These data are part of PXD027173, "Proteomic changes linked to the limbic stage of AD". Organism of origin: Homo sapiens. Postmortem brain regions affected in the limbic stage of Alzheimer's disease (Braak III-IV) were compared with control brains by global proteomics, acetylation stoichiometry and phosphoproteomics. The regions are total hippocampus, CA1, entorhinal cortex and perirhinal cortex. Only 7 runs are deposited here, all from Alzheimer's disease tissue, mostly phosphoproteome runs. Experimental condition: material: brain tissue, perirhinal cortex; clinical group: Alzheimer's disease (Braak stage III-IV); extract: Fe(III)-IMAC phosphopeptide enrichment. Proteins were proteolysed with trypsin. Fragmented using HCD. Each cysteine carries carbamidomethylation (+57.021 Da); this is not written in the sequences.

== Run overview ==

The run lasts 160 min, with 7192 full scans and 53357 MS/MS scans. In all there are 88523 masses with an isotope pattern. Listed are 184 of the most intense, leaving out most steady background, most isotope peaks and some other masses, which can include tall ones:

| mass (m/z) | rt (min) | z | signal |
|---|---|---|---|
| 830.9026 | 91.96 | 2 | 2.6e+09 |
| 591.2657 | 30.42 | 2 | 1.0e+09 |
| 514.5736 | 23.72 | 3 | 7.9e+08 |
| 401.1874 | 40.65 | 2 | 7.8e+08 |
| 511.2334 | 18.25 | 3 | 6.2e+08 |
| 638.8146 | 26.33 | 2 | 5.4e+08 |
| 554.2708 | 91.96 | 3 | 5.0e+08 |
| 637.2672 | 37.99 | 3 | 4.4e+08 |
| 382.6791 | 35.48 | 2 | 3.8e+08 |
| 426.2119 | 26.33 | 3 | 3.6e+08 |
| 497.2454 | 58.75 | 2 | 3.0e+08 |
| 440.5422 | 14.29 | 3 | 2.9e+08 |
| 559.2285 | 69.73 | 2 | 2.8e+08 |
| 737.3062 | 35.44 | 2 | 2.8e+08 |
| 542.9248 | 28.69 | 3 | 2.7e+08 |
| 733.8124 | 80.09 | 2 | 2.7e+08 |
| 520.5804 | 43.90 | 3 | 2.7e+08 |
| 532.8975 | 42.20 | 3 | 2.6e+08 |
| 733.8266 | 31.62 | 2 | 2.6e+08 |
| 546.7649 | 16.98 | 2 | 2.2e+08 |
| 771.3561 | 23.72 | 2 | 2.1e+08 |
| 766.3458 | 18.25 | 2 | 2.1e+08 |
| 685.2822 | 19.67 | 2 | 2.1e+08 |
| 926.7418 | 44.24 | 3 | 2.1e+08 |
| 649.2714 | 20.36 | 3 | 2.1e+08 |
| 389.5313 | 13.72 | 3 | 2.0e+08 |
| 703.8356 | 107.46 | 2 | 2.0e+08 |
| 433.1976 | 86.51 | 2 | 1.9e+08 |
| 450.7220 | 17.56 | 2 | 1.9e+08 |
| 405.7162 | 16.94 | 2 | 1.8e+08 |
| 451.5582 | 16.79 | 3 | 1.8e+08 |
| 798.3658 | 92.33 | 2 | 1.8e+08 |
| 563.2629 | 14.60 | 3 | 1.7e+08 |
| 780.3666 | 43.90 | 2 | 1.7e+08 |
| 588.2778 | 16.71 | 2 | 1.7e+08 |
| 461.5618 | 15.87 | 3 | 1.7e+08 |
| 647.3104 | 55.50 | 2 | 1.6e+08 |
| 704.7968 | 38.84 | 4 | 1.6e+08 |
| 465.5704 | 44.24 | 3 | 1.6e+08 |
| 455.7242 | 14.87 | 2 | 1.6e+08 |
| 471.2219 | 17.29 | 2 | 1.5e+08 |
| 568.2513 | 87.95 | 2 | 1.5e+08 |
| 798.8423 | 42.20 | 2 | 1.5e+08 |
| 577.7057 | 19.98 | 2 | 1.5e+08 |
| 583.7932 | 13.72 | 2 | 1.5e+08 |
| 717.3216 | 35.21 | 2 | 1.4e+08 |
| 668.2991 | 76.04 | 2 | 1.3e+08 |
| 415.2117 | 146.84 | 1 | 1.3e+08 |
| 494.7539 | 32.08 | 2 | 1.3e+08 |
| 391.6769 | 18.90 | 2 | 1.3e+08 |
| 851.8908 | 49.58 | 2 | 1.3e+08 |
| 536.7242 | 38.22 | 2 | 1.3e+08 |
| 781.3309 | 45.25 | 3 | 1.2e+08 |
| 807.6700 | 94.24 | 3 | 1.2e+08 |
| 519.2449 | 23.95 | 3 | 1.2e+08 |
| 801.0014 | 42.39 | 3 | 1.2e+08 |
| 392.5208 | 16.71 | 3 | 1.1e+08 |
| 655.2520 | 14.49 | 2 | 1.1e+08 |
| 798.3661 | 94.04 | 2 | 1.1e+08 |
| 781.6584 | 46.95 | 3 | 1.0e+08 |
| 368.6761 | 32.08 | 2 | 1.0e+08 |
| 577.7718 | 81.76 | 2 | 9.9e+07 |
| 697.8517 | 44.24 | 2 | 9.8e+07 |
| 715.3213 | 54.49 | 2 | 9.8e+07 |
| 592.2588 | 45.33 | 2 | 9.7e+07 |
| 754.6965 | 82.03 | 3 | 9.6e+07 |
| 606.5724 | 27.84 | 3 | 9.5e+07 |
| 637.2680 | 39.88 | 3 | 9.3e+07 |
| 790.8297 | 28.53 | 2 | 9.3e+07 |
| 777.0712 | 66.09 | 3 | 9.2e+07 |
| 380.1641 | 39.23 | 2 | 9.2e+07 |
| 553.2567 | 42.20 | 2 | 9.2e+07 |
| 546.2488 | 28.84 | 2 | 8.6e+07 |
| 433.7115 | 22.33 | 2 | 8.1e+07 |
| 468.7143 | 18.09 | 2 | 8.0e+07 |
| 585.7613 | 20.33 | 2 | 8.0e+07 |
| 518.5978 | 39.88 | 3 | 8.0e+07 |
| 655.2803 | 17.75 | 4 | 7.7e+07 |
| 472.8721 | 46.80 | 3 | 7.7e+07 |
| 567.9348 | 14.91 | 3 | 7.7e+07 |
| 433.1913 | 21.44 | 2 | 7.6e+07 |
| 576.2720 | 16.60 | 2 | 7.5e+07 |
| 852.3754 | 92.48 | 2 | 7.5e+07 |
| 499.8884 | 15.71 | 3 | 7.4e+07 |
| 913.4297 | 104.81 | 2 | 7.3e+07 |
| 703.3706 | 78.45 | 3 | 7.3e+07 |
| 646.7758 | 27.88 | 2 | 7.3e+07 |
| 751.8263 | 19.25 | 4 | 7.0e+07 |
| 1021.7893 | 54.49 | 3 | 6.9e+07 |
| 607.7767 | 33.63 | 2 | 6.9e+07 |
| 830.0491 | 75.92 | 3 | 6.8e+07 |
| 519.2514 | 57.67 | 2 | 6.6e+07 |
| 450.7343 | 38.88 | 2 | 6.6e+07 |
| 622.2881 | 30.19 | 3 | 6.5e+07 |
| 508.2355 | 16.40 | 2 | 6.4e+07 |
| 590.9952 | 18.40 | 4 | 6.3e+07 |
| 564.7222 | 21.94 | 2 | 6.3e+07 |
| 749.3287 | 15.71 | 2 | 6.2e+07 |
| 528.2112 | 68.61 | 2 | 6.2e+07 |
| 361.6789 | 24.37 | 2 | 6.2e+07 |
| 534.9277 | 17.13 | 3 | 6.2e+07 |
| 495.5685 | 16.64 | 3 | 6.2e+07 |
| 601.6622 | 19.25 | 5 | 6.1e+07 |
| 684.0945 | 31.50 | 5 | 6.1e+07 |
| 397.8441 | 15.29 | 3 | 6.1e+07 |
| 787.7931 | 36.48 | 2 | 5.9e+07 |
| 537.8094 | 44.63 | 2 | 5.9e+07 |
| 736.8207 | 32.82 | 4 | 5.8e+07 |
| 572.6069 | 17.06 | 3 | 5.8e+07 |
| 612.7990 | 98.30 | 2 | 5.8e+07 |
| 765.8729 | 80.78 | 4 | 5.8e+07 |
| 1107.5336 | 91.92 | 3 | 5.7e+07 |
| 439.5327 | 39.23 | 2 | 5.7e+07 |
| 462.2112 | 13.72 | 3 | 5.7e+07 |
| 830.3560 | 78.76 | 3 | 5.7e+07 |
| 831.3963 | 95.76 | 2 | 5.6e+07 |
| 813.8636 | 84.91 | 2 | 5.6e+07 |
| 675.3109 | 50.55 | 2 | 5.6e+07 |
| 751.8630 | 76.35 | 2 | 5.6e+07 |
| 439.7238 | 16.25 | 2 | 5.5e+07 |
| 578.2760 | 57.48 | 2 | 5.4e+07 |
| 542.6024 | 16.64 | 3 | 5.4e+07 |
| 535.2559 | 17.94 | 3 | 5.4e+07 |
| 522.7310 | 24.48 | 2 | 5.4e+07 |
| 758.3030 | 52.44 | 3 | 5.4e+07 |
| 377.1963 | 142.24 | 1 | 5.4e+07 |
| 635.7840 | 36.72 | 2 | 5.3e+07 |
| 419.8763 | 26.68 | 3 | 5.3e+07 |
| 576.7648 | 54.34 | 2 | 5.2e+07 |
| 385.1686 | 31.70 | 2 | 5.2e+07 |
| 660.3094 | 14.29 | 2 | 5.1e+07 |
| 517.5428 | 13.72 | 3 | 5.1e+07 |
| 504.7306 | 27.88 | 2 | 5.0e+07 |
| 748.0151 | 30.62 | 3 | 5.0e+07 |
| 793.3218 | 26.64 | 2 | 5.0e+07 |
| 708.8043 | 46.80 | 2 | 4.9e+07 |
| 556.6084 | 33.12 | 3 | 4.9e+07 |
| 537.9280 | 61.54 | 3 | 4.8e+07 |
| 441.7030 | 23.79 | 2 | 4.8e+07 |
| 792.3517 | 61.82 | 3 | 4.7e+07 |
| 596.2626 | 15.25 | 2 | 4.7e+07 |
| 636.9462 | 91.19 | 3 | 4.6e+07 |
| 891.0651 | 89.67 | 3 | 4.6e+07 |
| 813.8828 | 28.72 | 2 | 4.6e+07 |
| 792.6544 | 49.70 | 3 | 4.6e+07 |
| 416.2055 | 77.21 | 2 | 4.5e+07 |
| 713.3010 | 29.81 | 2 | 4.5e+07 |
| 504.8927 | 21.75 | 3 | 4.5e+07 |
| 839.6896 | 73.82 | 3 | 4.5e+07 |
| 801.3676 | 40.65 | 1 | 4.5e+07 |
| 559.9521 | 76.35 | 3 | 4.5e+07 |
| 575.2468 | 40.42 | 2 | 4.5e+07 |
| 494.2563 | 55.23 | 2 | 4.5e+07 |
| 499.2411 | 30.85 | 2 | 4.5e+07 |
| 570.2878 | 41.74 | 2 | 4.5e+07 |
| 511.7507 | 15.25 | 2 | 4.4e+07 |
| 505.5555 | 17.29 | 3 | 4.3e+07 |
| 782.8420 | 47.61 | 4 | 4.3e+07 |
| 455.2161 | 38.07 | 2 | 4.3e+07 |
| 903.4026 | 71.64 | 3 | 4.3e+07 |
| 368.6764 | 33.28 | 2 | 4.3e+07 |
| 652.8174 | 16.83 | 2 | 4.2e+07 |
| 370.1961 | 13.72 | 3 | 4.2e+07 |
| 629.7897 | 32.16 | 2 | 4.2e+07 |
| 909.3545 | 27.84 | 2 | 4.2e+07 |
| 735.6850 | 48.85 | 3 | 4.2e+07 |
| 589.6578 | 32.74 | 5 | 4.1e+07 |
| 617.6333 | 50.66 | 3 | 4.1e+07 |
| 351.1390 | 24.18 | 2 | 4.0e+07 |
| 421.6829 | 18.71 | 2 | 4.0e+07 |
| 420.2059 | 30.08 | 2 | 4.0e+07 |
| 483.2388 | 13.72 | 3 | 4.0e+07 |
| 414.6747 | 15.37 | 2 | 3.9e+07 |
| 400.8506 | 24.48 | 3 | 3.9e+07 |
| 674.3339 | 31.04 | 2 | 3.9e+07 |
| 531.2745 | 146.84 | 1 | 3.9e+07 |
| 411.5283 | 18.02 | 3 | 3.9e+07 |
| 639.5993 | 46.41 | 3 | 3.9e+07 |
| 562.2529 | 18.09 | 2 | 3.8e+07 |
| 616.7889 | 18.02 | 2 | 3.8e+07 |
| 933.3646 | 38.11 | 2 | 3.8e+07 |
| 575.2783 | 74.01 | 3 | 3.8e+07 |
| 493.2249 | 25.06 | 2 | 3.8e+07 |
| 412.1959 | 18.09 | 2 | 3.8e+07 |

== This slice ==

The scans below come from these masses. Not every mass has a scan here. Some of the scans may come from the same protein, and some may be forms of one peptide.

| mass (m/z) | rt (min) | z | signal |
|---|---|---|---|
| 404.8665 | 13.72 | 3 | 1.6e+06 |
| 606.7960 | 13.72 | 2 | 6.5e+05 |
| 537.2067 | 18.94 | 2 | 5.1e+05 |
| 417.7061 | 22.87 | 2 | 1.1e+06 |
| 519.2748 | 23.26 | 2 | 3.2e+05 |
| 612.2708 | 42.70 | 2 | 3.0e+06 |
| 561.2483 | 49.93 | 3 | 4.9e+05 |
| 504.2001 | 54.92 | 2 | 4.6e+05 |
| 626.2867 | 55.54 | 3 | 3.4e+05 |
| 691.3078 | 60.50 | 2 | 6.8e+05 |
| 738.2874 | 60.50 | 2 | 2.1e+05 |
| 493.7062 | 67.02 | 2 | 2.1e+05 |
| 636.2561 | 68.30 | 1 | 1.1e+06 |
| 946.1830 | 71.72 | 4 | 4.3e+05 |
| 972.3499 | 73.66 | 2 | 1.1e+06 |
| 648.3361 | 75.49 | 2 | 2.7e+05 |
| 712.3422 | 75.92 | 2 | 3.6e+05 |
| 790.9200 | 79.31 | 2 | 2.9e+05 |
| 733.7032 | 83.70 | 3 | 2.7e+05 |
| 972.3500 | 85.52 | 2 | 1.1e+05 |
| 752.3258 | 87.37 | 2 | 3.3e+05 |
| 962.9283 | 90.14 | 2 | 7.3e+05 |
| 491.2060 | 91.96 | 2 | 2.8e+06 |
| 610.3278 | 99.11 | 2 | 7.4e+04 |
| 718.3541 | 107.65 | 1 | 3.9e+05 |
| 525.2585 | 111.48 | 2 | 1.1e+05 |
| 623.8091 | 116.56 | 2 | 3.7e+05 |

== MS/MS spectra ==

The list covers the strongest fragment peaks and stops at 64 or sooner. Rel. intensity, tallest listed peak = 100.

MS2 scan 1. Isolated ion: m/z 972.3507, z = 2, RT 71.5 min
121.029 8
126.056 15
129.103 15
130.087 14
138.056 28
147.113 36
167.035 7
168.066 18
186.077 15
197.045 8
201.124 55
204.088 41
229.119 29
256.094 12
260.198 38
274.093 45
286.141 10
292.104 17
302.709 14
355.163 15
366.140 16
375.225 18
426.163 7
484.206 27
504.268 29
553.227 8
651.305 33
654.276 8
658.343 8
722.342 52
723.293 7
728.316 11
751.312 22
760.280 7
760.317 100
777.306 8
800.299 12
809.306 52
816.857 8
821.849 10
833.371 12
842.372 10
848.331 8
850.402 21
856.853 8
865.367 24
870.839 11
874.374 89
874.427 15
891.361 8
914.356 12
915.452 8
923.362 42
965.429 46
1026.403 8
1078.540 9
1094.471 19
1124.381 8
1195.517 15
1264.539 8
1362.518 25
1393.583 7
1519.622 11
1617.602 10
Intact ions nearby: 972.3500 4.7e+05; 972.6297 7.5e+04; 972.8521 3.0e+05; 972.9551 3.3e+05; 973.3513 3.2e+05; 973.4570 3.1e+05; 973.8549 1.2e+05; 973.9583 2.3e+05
Annotated peaks:
ion	m/z
y1-H2O	129.103
y1-NH3	130.087
y1	147.113
a2	201.124
b2	229.119
y2	260.198
b3	286.141
b4-H3PO4	355.163
y3	375.225
b5-H3PO4	484.206
y4	504.268
y5	651.305
y6-CH4SO	658.343
y6	722.342
y14-H3PO4(2+)	809.306
y7-NH3	833.371
y7	850.402
precursor-H3PO4(2+)	923.362
y8	965.429
y9	1094.471
b10-H3PO4	1124.381
y10	1195.517
y11-H3PO4	1264.539
y11	1362.518
y12-H3PO4	1393.583
y14-H3PO4	1617.602
Best candidate: DIGS[Phospho]ES[Phospho]TEDQAM[Oxidation]EDIK
ID confidence: confident
Other candidates: none close
Protein: Alpha-S1-casein (CSN1S1, P02662, Bos taurus), a common contaminant

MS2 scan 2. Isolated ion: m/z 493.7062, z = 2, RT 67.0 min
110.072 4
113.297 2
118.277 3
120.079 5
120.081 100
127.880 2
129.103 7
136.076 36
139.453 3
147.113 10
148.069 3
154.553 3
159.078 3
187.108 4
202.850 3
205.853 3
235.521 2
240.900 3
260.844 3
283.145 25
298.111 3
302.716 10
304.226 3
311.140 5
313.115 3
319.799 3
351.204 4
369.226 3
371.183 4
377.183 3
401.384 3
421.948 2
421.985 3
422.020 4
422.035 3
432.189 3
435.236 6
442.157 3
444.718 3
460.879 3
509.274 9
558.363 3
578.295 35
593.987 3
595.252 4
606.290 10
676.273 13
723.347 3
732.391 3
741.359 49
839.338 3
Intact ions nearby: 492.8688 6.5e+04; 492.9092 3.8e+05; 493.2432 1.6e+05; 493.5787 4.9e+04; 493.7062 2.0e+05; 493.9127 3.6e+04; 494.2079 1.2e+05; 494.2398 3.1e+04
Annotated peaks:
ion	m/z
F immonium	120.081
y1-H2O	129.103
Y immonium	136.076
y1	147.113
int GT	159.078
a2	283.145
b2	311.140
y3	351.204
y7-H3PO4(2+)	371.183
precursor-H3PO4(2+)	444.718
y5	509.274
y6-H3PO4	578.295
b6-H3PO4	595.252
y6	676.273
y7-H3PO4	741.359
y7	839.338
Best candidate: FYS[Phospho]GTGFK
ID confidence: confident
Other candidates: none close
Protein: V-type proton ATPase 116 kDa subunit a 1 (ATP6V0A1, Q93050)

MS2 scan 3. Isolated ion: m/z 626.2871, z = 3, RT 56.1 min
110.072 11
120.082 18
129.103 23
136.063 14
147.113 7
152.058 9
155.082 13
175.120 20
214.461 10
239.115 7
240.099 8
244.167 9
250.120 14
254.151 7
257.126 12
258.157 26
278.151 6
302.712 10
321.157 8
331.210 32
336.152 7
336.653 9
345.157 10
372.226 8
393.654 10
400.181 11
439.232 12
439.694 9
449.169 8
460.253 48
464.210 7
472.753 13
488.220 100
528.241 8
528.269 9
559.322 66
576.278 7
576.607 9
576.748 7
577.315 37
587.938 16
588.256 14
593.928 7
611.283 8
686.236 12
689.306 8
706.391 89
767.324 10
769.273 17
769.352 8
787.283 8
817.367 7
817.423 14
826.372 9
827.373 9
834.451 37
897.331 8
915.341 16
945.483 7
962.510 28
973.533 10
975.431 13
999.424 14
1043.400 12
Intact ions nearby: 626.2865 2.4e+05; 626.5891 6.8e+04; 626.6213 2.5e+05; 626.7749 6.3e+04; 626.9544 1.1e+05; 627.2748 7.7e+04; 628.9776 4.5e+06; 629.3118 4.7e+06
Annotated peaks:
ion	m/z
F immonium	120.082
y1	175.120
int QQ	257.126
b2	258.157
y3	331.210
b7-H3PO4(2+)	345.157
b8-H2O(2+)	449.169
y4	460.253
y8-H2O(2+)	472.753
y5	559.322
b6-H3PO4	588.256
b6	686.236
b7-H3PO4	689.306
y6	706.391
b7-H2O	769.273
b7	787.283
b8-H3PO4	817.367
y7-NH3	817.423
y7	834.451
b8-H2O	897.331
b8	915.341
y8-NH3	945.483
y8	962.510
b9	1043.400
Best candidate: RTS[Phospho]M[Oxidation]GGTQQQFVEGVR
ID confidence: fairly confident
Other candidates: RT[Phospho]SM[Oxidation]GGTQQQFVEGVR, doubtful
Protein: Catenin beta-1 (CTNNB1, P35222)

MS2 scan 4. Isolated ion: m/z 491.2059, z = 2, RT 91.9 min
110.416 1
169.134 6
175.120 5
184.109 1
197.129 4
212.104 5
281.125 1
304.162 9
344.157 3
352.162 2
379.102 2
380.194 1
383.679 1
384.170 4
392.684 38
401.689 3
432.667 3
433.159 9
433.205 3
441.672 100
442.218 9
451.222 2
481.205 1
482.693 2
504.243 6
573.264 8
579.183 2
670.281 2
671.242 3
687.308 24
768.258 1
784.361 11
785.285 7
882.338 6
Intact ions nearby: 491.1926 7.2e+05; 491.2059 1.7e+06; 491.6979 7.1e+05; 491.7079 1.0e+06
Annotated peaks:
ion	m/z
a2	169.134
y1	175.120
int PN-CO	184.109
b2	197.129
int PN	212.104
y2	304.162
y6-H3PO4(2+)	344.157
int PNS[Phospho]	379.102
b4-H3PO4	380.194
y7-H3PO4(2+)	392.684
y7-H2O(2+)	432.667
y7-NH3(2+)	433.159
y3	433.205
y7(2+)	441.672
precursor-H3PO4(2+)	442.218
precursor-NH3(2+)	482.693
y4	504.243
y5-H3PO4	573.264
int PNS[Phospho]AE	579.183
y5	671.242
y6-H3PO4	687.308
y6-NH3	768.258
y7-H3PO4	784.361
y6	785.285
y7	882.338
Best candidate: VPNS[Phospho]AEER
ID confidence: confident
Other candidates: none close
Protein: Alpha-S1-casein (CSN1S1, P02662, Bos taurus), a common contaminant

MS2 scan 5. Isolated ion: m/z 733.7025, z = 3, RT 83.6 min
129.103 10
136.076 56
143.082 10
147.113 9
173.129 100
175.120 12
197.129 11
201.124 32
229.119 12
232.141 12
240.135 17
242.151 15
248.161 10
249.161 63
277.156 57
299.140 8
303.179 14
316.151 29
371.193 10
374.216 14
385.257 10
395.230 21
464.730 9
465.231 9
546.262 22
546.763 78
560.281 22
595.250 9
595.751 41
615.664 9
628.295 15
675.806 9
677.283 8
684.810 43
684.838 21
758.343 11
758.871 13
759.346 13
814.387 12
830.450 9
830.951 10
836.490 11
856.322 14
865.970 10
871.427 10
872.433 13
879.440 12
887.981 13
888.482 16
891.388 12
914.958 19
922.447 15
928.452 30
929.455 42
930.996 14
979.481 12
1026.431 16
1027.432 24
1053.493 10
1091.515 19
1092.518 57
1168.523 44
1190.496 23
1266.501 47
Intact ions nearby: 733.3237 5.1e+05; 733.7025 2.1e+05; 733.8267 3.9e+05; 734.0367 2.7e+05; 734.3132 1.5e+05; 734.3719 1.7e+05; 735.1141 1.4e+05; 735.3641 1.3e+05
Annotated peaks:
ion	m/z
b2	143.082
y1	175.120
b3	242.151
b4	371.193
y3	385.257
y13(2+)	758.871
y14-NH3(2+)	814.387
y15-H3PO4(2+)	830.450
y15-H3PO4(2+) iso1	830.951
y16-H3PO4(2+)	865.970
y15(2+)	879.440
y16(2+)	914.958
y17(2+)	979.481
Best candidate: AAVEALQSQALHATS[Phospho]QQPLR
ID confidence: tentative
Other candidates: AAVEALQSQALHAT[Phospho]SQQPLR, doubtful
Protein: Septin-8 (SEPTIN8, Q92599)

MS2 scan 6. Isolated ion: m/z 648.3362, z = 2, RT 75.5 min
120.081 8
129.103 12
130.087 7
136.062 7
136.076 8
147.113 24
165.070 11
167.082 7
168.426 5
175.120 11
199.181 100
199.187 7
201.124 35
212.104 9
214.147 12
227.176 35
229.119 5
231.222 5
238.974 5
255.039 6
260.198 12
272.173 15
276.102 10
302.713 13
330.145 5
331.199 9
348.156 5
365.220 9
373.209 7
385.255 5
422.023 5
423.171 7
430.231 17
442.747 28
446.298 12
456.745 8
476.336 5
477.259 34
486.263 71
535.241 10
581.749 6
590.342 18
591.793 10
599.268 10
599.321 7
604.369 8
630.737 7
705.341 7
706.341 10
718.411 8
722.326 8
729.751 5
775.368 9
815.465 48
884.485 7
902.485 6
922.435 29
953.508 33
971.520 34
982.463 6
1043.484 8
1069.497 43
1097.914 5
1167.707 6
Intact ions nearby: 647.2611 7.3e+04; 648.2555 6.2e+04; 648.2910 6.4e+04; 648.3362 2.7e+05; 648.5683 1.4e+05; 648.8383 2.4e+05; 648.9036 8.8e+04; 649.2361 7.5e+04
Annotated peaks:
ion	m/z
y1-H2O	129.103
y1-NH3	130.087
y1	147.113
a2	199.181
int LS	201.124
int PN	212.104
b2	227.176
int SS[Phospho]	255.039
y2	260.198
y9-H3PO4(2+)	442.747
y4	446.298
y10-H3PO4(2+)	486.263
y11(2+)	591.793
y6	604.369
y7	718.411
y8	815.465
y9-H3PO4	884.485
y10-H3PO4	971.520
y9	982.463
y10	1069.497
Best candidate: LLSS[Phospho]PNSASVLK
ID confidence: confident
Other candidates: none close
Protein: Neuronal PAS domain-containing protein 3 (NPAS3, Q8IXF0)

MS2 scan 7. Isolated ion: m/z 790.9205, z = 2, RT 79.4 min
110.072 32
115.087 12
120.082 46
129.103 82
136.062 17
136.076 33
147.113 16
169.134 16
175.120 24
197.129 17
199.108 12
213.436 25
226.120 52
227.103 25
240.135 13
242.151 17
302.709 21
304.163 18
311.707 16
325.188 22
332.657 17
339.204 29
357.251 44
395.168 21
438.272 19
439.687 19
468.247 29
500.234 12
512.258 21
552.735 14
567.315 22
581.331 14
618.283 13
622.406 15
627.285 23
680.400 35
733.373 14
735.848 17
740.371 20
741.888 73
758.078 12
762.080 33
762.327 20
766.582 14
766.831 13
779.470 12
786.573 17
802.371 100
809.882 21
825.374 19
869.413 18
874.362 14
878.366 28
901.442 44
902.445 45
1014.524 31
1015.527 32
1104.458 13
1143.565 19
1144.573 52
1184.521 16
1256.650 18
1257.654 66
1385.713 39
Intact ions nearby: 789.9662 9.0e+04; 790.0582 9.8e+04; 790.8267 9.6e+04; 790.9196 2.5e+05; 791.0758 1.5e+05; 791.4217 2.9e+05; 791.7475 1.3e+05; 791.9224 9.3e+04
Against scan 4, this peptide measures about 599.43 Da heavier. Recurring here: that scan's b2, y1 and y2.
Annotated peaks:
ion	m/z
a2	169.134
y1	175.120
b2	197.129
y2	304.163
b3	325.188
int PQL	339.204
b4	438.272
int PQLE	468.247
b5	567.315
int PQLEI	581.331
b6	680.400
b7	779.470
y7	802.371
y8	901.442
y8 iso1	902.445
y9	1014.524
y9 iso1	1015.527
y10	1143.565
y11	1256.650
Best candidate: VPQLEIVPNSAEER
ID confidence: confident
Other candidates: none close
Protein: Alpha-S1-casein (CSN1S1, P02662, Bos taurus), a common contaminant

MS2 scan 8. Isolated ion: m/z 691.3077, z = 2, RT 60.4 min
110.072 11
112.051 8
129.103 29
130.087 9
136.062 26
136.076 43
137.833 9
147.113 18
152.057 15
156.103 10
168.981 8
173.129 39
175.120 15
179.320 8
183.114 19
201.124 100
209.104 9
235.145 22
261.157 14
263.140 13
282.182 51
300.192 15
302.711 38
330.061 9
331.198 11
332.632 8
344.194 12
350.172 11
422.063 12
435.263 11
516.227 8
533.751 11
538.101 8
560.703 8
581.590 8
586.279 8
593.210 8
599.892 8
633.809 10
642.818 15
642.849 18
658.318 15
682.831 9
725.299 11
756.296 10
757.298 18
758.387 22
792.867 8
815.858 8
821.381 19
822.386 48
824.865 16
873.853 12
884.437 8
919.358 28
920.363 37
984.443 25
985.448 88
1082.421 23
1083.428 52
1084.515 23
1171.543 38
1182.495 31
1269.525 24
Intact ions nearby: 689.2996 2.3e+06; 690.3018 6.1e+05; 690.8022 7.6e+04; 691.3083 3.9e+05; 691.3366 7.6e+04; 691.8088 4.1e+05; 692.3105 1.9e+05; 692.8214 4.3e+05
Annotated peaks:
ion	m/z
y1-H2O	129.103
y1-NH3	130.087
Y immonium	136.076
y1	147.113
a2	173.129
b2-H2O	183.114
b2	201.124
y3	261.157
b3-H2O	282.182
b3	300.192
y4-H3PO4	344.194
int SVY	350.172
y7-H3PO4	658.318
y7	756.296
y8-H3PO4	821.381
y8	919.358
y9-H3PO4	984.443
y9	1082.421
Best candidate: ISVYYNEAT[Phospho]GGK
ID confidence: confident
Other candidates: none close
Protein: Tubulin beta chain (TUBB, P07437)

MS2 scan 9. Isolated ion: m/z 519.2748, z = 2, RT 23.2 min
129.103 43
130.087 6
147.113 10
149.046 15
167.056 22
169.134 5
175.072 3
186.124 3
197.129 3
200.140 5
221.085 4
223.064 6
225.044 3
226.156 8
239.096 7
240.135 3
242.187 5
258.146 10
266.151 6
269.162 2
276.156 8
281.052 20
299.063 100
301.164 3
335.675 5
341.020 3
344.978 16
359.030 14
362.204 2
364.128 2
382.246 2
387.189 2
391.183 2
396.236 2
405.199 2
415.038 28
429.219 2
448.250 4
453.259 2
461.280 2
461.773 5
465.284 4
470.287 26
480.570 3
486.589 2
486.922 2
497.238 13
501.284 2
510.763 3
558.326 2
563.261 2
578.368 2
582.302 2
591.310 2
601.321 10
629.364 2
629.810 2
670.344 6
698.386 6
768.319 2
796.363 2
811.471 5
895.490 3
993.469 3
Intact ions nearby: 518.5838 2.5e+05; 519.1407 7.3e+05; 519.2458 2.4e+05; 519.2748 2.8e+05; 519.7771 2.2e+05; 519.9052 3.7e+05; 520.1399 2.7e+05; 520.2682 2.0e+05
Annotated peaks:
ion	m/z
y1-H2O	129.103
y1-NH3	130.087
y1	147.113
b2	242.187
y2-NH3	258.146
y3	362.204
b4-H3PO4	382.246
precursor-H3PO4(2+)	470.287
precursor-NH3(2+)	510.763
y5	558.326
b6-H3PO4	578.368
y6	629.364
y7-H3PO4	698.386
y7	796.363
y8-H3PO4	811.471
Best candidate: KLS[Phospho]APVSQK
ID confidence: confident
Other candidates: none close
Protein: MyoD family inhibitor domain-containing protein (MDFIC, Q9P1T7)

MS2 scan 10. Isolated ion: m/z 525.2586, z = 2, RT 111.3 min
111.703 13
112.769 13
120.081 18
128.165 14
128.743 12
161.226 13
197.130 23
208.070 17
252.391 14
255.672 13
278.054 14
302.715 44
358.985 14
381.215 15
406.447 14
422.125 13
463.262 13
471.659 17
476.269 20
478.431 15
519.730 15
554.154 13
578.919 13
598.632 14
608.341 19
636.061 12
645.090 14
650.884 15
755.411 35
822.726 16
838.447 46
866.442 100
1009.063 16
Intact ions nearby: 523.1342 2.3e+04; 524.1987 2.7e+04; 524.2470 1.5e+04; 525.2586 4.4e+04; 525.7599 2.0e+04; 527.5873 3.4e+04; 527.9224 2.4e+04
Annotated peaks:
ion	m/z
F immonium	120.081
b2-H3PO4	197.130
y3	381.215
precursor-H3PO4(2+)	476.269
y5	608.341
y6	755.411
y7-H3PO4	838.447
Best candidate: LT[Phospho]FLNSFK
ID confidence: confident
Other candidates: none close
Protein: V-type proton ATPase 116 kDa subunit a 1 (ATP6V0A1, Q93050) (or a close relative)

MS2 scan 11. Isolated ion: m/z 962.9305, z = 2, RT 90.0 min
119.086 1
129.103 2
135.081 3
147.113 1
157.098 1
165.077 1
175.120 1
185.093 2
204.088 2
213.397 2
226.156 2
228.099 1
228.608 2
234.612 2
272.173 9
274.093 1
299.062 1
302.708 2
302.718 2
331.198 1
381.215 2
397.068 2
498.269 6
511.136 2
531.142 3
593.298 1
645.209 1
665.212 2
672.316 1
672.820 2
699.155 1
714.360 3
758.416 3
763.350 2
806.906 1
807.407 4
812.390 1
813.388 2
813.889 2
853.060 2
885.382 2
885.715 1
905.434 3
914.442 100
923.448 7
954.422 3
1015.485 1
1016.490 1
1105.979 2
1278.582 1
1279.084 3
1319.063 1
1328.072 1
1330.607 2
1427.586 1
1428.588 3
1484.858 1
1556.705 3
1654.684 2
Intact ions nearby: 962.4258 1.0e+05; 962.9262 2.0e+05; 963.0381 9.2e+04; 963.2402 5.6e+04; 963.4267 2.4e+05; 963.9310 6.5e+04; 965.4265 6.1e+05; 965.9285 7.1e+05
Annotated peaks:
ion	m/z
a2	157.098
y1	175.120
b2	185.093
y2	272.173
y4	498.269
y7	812.390
precursor-NH3(2+)	954.422
b9-H3PO4	1015.485
b9-H3PO4 iso1	1016.490
b12	1427.586
Best candidate: [Acetyl]-AATDLERFS[Phospho]NAEPEPR
ID confidence: leaning
Other candidates: [Acetyl]-AAT[Phospho]DLERFSNAEPEPR, doubtful
Protein: Septin-8 (SEPTIN8, Q92599)

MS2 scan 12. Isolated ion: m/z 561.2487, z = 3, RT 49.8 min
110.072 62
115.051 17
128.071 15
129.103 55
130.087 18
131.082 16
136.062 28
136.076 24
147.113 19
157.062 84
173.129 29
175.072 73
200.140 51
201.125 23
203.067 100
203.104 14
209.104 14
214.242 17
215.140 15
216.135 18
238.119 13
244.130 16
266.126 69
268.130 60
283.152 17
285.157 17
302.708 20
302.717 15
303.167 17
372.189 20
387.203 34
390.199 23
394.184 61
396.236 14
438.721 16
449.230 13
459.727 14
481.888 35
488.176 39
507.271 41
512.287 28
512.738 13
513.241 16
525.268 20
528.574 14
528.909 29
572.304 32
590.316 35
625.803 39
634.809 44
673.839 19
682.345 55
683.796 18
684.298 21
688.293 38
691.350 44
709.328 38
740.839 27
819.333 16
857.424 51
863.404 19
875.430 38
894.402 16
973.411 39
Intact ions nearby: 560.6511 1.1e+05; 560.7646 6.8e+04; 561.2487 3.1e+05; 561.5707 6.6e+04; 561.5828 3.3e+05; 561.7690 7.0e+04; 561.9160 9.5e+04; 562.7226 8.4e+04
Annotated peaks:
ion	m/z
H immonium	110.072
y1-H2O	129.103
y1-NH3	130.087
y1	147.113
a2	175.072
b2	203.067
y2-H3PO4	216.135
int GAH	266.126
y3-H3PO4	303.167
y4-H3PO4	390.199
int GAHQ	394.184
y4	488.176
y6-H3PO4	590.316
y13-H3PO4(2+)	634.809
y13(2+)	683.796
y13(2+) iso1	684.298
y6	688.293
y14-H3PO4(2+)	691.350
b7	709.328
y7	819.333
b9	863.404
y9-H3PO4	875.430
y9	973.411
Best candidate: SDIGAHQPGMSLSSS[Phospho]K
ID confidence: leaning
Other candidates: SDIGAHQPGMSLSS[Phospho]SK, doubtful; SDIGAHQPGMSLS[Phospho]SSK, doubtful
Protein: Septin-8 (SEPTIN8, Q92599)

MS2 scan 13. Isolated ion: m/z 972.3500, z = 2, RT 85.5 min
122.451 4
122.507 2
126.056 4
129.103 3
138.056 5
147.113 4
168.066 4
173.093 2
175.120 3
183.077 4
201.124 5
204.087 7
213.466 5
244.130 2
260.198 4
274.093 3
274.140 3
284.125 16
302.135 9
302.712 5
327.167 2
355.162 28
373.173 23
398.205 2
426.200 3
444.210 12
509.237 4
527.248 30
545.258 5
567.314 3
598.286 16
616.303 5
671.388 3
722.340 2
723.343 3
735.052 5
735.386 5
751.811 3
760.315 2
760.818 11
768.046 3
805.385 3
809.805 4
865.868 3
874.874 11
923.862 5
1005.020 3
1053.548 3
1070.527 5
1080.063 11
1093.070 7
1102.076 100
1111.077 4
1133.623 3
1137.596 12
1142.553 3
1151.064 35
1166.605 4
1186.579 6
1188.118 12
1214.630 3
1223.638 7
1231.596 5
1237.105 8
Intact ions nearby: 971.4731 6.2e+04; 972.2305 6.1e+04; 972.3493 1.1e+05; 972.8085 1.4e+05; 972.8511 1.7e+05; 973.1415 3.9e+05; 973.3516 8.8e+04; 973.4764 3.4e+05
The same precursor as scan 1, but 14 min later. A modification may sit on another residue here, which would move the fragments between the two sites. The peaks in common include that scan's y1, y2 and y6.
Annotated peaks:
ion	m/z
y1-H2O	129.103
y1	147.113
a2	201.124
y2	260.198
b4-H2O	355.162
b4	373.173
y6	722.340
Best candidate: DIGSES[Phospho]T[Phospho]EDQAM[Oxidation]EDIK
ID confidence: leaning
Other candidates: DIGS[Phospho]ES[Phospho]TEDQAM[Oxidation]EDIK, doubtful; DIGS[Phospho]EST[Phospho]EDQAM[Oxidation]EDIK, doubtful
Protein: Alpha-S1-casein (CSN1S1, P02662, Bos taurus), a common contaminant

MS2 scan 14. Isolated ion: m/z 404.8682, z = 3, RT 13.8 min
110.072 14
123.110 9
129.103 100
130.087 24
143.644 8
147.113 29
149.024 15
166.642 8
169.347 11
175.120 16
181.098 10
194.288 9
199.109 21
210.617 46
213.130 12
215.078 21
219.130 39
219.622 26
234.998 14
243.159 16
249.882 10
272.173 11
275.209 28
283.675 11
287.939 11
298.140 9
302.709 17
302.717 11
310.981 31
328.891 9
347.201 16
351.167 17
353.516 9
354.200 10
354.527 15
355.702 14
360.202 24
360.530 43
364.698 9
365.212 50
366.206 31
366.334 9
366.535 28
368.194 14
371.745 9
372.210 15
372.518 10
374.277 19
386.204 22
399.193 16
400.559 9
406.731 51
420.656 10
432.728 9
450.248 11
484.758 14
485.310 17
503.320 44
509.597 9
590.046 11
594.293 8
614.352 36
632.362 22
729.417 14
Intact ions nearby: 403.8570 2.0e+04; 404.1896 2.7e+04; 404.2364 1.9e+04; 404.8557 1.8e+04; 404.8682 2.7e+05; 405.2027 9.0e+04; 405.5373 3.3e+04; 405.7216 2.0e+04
Annotated peaks:
ion	m/z
y1-H2O	129.103
y1-NH3	130.087
y1	147.113
b2-NH3	199.109
y4-H2O(2+)	243.159
y2	275.209
y6(2+)	365.212
precursor-H3PO4(3+)	372.210
y3	374.277
b4-H3PO4	386.204
precursor-NH3(3+)	399.193
y7-H3PO4(2+)	406.731
y8-H3PO4(2+)	450.248
b9-H3PO4(2+)	484.758
y4-H2O	485.310
y4	503.320
y5-H2O	614.352
y5	632.362
y6	729.417
Best candidate: KSST[Phospho]PEEVKK
ID confidence: fairly confident
Other candidates: KSS[Phospho]TPEEVKK, doubtful
Protein: Cofilin-1 (CFL1, P23528)

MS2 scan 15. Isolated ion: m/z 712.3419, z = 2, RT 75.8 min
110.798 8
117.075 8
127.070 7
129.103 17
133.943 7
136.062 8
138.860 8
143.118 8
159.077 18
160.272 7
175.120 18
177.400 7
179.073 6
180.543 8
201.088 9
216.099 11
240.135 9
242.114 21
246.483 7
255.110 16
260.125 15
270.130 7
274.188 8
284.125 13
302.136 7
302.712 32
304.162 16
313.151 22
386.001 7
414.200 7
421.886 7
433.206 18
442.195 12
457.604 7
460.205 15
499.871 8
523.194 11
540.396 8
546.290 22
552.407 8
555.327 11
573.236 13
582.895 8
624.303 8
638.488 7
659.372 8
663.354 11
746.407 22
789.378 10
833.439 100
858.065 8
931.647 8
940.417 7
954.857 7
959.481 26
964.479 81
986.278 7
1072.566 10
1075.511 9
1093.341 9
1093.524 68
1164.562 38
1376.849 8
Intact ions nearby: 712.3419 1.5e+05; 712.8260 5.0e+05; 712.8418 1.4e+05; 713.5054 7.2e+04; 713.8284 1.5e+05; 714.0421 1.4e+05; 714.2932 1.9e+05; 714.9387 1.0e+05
Annotated peaks:
ion	m/z
b2	159.077
y1	175.120
int AE	201.088
b3-H2O	242.114
b3	260.125
int TAE-H2O	284.125
int TAE	302.136
y2	304.162
b4-H2O	313.151
y3	433.206
b5-H2O	442.195
b5	460.205
y4	546.290
b6-H2O	573.236
y11-H2O(2+)	624.303
y5	659.372
y6	746.407
y7	833.439
y8	964.479
y9-H2O	1075.511
y9	1093.524
y10	1164.562
Best candidate: TGTAEMSSILEER
ID confidence: confident
Other candidates: none close
Protein: ATP synthase F(1) complex subunit alpha, mitochondrial (ATP5F1A, P25705)

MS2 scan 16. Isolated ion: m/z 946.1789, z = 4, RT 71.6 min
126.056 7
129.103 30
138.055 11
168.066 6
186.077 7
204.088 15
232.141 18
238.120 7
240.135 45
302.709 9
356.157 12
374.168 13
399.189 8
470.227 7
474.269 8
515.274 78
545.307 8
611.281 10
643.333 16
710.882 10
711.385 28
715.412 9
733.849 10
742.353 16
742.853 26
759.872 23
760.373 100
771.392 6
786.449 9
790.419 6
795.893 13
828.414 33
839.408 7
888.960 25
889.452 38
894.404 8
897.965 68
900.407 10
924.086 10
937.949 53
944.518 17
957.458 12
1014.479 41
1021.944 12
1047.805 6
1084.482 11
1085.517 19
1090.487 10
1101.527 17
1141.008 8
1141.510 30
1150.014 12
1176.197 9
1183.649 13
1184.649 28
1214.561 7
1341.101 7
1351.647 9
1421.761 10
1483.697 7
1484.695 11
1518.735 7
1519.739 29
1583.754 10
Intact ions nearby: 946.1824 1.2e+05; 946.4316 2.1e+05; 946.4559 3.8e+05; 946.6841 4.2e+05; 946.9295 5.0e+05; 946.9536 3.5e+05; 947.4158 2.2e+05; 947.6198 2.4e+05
Annotated peaks:
ion	m/z
y2	232.141
b2-H2O	240.135
int PATE	399.189
y8-H2O(2+)	470.227
y4	515.274
y5	643.333
y14(2+)	742.353
y14(2+) iso1	742.853
y6	771.392
y7	828.414
y8	957.458
y9	1014.479
y10	1085.517
b21-H2O(2+)	1141.008
b21-NH3(2+)	1141.510
b21(2+)	1150.014
y11	1214.561
y14	1483.697
y14 iso1	1484.695
Best candidate: EKPTDTEGLEGS[Phospho]PEKHEPSAVPATEAGEGQQPWGR
ID confidence: tentative
Other candidates: EKPTDT[Phospho]EGLEGSPEKHEPSAVPATEAGEGQQPWGR, doubtful; EKPT[Phospho]DTEGLEGSPEKHEPSAVPATEAGEGQQPWGR, doubtful; EKPTDTEGLEGSPEKHEPS[Phospho]AVPATEAGEGQQPWGR, doubtful
Protein: Protein phosphatase 1 regulatory subunit 12B (PPP1R12B, O60237)

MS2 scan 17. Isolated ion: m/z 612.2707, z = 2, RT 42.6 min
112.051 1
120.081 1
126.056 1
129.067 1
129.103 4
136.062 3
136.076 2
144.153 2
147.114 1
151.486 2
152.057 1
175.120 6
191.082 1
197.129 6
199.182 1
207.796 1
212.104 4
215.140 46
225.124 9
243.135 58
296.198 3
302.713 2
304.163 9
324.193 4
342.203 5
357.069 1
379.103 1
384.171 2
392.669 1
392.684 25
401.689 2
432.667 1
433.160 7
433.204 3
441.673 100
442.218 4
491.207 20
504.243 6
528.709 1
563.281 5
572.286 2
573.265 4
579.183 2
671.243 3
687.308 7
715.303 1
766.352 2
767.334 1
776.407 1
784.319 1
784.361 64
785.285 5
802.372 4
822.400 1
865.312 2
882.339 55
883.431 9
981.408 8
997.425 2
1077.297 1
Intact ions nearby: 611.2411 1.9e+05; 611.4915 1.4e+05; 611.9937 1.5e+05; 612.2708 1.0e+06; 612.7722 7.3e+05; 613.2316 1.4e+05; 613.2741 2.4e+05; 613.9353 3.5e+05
Against scan 4, this peptide measures about 242.13 Da heavier. The peaks in common include scan 4's y1, y2, y3, y4, y5, y6, y7 and y7(2+).
Annotated peaks:
ion	m/z
y1	175.120
int VP	197.129
int PN	212.104
a2	215.140
b2-H2O	225.124
b2	243.135
y2	304.163
b3-H2O	324.193
b3	342.203
int PNS[Phospho]	379.103
y7-H3PO4(2+)	392.684
y7-H2O(2+)	432.667
y7-NH3(2+)	433.160
y3	433.204
y7(2+)	441.673
y8-H3PO4(2+)	442.218
y8(2+)	491.207
y4	504.243
precursor-H3PO4(2+)	563.281
y5-H3PO4	573.265
int PNS[Phospho]AE	579.183
y5	671.243
y6-H3PO4	687.308
y7-H3PO4	784.361
y6	785.285
b8-H3PO4	822.400
y7-NH3	865.312
y7	882.339
y8-H3PO4	883.431
y8	981.408
Best candidate: EIVPNS[Phospho]AEER
ID confidence: confident
Other candidates: none close
Protein: Alpha-S1-casein (CSN1S1, P02662, Bos taurus), a common contaminant

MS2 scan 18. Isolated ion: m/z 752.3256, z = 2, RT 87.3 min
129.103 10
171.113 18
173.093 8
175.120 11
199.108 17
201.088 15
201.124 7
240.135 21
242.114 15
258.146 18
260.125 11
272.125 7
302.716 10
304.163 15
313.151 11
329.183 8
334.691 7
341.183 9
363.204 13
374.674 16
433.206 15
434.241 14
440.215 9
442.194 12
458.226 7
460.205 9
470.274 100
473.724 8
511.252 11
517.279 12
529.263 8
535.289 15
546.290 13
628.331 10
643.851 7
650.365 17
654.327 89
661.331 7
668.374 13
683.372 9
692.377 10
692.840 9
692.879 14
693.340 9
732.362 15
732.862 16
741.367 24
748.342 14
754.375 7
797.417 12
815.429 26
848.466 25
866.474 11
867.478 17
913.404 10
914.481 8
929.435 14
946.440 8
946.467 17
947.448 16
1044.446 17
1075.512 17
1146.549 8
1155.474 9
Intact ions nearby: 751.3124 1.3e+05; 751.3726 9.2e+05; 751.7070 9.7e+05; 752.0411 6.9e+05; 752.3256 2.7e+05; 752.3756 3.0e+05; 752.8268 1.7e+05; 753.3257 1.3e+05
Relative to scan 15, the neutral mass is about 79.97 Da heavier. Recurring here: scan 15's b3, b5, y1, y2, y3 and y4. Shifted by that mass: scan 15's y7 to 913.404, y8 to 1044.446.
Annotated peaks:
ion	m/z
y1	175.120
b3-H2O	242.114
b3	260.125
y2	304.163
b4-H2O	313.151
y3	433.206
b5-H2O	442.194
b5	460.205
y4-NH3	529.263
y4	546.290
y7-H3PO4	815.429
y7	913.404
y8-H3PO4	946.467
y8	1044.446
y9-H3PO4	1075.512
y10-H3PO4	1146.549
y9-H2O	1155.474
Best candidate: TGTAEMS[Phospho]SILEER
ID confidence: tentative
Other candidates: TGTAEMSS[Phospho]ILEER, tentative
Protein: ATP synthase F(1) complex subunit alpha, mitochondrial (ATP5F1A, P25705)

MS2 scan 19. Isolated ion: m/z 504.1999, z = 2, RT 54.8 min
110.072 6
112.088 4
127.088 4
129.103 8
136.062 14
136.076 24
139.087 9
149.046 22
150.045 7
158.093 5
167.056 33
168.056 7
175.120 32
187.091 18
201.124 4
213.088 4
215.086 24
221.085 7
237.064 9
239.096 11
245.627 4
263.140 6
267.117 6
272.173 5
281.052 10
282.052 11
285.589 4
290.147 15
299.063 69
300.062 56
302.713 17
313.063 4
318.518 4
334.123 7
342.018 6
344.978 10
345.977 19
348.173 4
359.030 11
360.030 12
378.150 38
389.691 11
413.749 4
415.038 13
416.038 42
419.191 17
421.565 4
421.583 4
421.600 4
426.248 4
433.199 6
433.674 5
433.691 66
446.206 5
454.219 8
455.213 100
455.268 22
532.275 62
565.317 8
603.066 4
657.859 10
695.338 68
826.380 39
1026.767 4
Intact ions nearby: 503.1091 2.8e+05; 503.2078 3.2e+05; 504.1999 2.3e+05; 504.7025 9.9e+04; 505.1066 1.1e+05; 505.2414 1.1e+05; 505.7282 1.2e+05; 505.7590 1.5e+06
Annotated peaks:
ion	m/z
R-NH3 immonium	112.088
Y immonium	136.076
y1-NH3	158.093
y1	175.120
b2-H3PO4	215.086
y2	290.147
b2	313.063
y5(2+)	348.173
b3-H3PO4	378.150
y3	419.191
precursor-H3PO4(2+)	455.213
y4	532.275
y5	695.338
y6	826.380
Best candidate: T[Phospho]MYLEDR
ID confidence: confident
Other candidates: none close
Protein: Ras-related protein Rab-6A (RAB6A, P20340) (or a close relative)

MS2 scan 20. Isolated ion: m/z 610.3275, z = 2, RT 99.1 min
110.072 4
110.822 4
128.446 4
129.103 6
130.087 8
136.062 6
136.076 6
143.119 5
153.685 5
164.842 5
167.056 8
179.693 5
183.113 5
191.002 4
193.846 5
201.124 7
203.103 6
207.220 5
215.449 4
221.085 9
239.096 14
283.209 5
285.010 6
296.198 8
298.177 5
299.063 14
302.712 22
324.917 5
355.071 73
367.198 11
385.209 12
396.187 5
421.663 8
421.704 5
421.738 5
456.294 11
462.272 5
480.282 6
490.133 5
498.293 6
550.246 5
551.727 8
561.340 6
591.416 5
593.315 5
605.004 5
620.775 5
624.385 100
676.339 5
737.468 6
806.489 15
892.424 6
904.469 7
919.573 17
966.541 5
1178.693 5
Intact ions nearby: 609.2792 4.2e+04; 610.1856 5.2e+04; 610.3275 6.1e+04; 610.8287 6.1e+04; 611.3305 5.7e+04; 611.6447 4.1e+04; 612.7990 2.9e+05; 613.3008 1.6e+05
Annotated peaks:
ion	m/z
b2	203.103
b3-H2O	298.177
b4-H3PO4	385.209
y4	456.294
b5-H3PO4	498.293
precursor-H3PO4(2+)	561.340
y6	624.385
y7	737.468
y8-H3PO4	806.489
y8	904.469
y9-H3PO4	919.573
Best candidate: TTLS[Phospho]LPAPAIR
ID confidence: confident
Other candidates: none close
Protein: Phospholipid phosphatase 3 (PLPP3, O14495)

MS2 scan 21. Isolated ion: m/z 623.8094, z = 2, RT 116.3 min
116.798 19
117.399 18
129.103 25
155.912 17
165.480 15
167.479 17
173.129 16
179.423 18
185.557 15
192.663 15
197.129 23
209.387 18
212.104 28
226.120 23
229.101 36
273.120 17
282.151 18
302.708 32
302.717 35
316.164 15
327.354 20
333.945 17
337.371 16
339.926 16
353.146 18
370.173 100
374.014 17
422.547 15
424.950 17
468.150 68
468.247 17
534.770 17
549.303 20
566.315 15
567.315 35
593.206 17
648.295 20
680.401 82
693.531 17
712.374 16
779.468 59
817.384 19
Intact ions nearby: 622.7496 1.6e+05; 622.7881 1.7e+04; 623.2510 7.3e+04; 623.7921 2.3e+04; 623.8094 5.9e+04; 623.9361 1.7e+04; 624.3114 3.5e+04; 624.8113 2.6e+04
Against scan 7, this peptide measures about 334.22 Da lighter. Recurring here: that scan's b2, b5, b6 and b7. Moved by the same mass: that scan's y7 to 468.150 (y4 here).
Annotated peaks:
ion	m/z
b2	197.129
y3-H3PO4	273.120
y4-H3PO4	370.173
y4	468.150
int PQLE	468.247
b5-H2O	549.303
b5	567.315
b6	680.401
b7	779.468
Best candidate: VPQLEIVPNS[Phospho]A
ID confidence: confident
Other candidates: none close
Protein: Alpha-S1-casein (CSN1S1, P02662, Bos taurus), a common contaminant

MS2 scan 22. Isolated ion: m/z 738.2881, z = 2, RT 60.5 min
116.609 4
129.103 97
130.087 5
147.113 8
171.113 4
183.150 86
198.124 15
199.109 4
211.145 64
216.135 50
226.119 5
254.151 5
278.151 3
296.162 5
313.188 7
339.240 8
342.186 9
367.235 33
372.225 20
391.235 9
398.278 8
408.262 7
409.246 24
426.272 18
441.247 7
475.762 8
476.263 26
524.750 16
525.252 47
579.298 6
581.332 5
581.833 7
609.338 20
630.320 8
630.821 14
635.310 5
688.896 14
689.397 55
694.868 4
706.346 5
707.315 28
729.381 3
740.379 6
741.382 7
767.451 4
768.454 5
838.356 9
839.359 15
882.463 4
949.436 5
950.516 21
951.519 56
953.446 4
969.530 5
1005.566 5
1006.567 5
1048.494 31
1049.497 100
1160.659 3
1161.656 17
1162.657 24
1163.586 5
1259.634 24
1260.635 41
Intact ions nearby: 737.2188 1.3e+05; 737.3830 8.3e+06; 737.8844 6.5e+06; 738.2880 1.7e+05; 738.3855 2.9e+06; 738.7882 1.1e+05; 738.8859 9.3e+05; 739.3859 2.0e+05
Annotated peaks:
ion	m/z
y1-H2O	129.103
y1-NH3	130.087
y1	147.113
y5	635.310
y6	706.346
y8	949.436
Best candidate: EST[Phospho]EDQAMEDIK
ID confidence: doubtful
Other candidates: ES[Phospho]TEDQAMEDIK, doubtful
Protein: Alpha-S1-casein (CSN1S1, P02662, Bos taurus), a common contaminant, if the peptide is right

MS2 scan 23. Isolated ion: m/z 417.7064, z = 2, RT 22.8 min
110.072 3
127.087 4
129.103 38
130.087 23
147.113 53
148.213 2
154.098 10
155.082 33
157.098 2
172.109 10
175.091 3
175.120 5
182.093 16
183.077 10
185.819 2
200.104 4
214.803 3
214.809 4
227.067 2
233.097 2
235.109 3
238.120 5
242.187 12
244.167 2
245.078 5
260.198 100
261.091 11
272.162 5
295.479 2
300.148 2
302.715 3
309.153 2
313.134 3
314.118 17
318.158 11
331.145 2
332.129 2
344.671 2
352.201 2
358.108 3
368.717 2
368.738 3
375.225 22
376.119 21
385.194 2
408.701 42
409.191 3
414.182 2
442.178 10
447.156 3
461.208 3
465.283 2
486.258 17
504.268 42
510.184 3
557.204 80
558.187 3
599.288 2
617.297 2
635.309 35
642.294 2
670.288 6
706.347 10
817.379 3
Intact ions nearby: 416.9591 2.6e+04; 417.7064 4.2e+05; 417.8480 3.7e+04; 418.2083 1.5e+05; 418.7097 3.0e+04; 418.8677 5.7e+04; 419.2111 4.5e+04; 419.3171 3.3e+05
Compared with scan 1, the neutral mass is about 1109.29 Da lighter. The peaks in common include scan 1's y1, y2, y3 and y4.
Annotated peaks:
ion	m/z
y1-H2O	129.103
y1-NH3	130.087
y1	147.113
a2	172.109
b2-H2O	182.093
b2-NH3	183.077
b2	200.104
int ED-H2O	227.067
int ME-CO	233.097
y2-H2O	242.187
int ED	245.078
y2	260.198
int ME	261.091
y5-H2O(2+)	309.153
b3-H2O	313.134
b3-NH3	314.118
y5(2+)	318.158
b3	331.145
int AME	332.129
y6-H2O(2+)	344.671
int MED-H2O	358.108
y3	375.225
int MED	376.119
precursor-H2O(2+)	408.701
precursor-NH3(2+)	409.191
b4-H2O	442.178
int AMED	447.156
y4-H2O	486.258
y4	504.268
b5-H2O	557.204
b5-NH3	558.187
y5-H2O	617.297
y5	635.309
b6-H2O	670.288
y6	706.347
Best candidate: QAMEDIK
ID confidence: confident
Other candidates: none close
Protein: Alpha-S1-casein (CSN1S1, P02662, Bos taurus), a common contaminant

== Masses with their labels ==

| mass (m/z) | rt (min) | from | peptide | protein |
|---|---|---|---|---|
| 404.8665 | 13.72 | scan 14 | KSST[Phospho]PEEVKK (site uncertain) | CFL1 |
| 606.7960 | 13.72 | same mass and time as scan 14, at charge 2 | KSST[Phospho]PEEVKK (site uncertain) | CFL1 |
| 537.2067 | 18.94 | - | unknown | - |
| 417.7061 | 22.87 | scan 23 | QAMEDIK | CSN1S1 of Bos taurus, a contaminant |
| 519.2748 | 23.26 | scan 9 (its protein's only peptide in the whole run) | KLS[Phospho]APVSQK | MDFIC (rests on one peptide) |
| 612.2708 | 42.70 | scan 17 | EIVPNS[Phospho]AEER | CSN1S1 of Bos taurus, a contaminant |
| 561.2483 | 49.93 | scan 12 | SDIGAHQPGMSLSSS[Phospho]K (site uncertain) | SEPTIN8 |
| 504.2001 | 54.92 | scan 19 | T[Phospho]MYLEDR | RAB6A (or a close relative) |
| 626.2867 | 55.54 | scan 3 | RTS[Phospho]M[Oxidation]GGTQQQFVEGVR (site uncertain) | CTNNB1 |
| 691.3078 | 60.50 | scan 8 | ISVYYNEAT[Phospho]GGK | TUBB |
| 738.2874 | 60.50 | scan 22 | EST[Phospho]EDQAMEDIK (only a guess) | CSN1S1 of Bos taurus, a contaminant, if the peptide is right |
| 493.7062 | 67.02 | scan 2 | FYS[Phospho]GTGFK | ATP6V0A1 |
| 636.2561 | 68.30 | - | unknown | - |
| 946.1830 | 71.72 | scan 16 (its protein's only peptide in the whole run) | EKPTDTEGLEGS[Phospho]PEKHEPSAVPATEAGEGQQPWGR (site uncertain) | PPP1R12B (rests on one peptide) |
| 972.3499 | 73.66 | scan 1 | DIGS[Phospho]ES[Phospho]TEDQAM[Oxidation]EDIK | CSN1S1 of Bos taurus, a contaminant |
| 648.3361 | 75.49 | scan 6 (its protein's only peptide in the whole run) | LLSS[Phospho]PNSASVLK | NPAS3 (rests on one peptide) |
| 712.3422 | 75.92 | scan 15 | TGTAEMSSILEER | ATP5F1A |
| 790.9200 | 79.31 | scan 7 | VPQLEIVPNSAEER | CSN1S1 of Bos taurus, a contaminant |
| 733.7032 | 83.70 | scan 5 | AAVEALQSQALHATS[Phospho]QQPLR (site uncertain) | SEPTIN8 |
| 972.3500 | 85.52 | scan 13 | DIGSES[Phospho]T[Phospho]EDQAM[Oxidation]EDIK (site uncertain) | CSN1S1 of Bos taurus, a contaminant |
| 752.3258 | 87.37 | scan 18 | TGTAEMS[Phospho]SILEER (site uncertain) | ATP5F1A |
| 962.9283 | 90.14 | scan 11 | [Acetyl]-AATDLERFS[Phospho]NAEPEPR (site uncertain) | SEPTIN8 |
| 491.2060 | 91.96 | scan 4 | VPNS[Phospho]AEER | CSN1S1 of Bos taurus, a contaminant |
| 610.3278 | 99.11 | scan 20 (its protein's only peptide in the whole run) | TTLS[Phospho]LPAPAIR | PLPP3 (rests on one peptide) |
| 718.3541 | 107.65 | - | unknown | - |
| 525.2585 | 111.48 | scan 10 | LT[Phospho]FLNSFK | ATP6V0A1 (or a close relative) |
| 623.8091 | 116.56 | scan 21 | VPQLEIVPNS[Phospho]A | CSN1S1 of Bos taurus, a contaminant |

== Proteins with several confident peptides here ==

- Scans 1, 4, 7, 13, 17, 21 and 23: 6 peptides of Alpha-S1-casein (CSN1S1, P02662, Bos taurus), a common contaminant. These scans cover residues 58-73 and 121-134 of its 214 residues. Scan 22 may belong here too.
- Scans 2 and 10: 2 peptides of V-type proton ATPase 116 kDa subunit a 1 (ATP6V0A1, Q93050). These scans cover residues 529-536 and 814-821 of its 837 residues. 1 of the peptides could also come from a close relative.
- Scans 5, 11 and 12: 3 peptides of Septin-8 (SEPTIN8, Q92599). These scans cover residues 2-17, 403-422 and 431-446 of its 483 residues.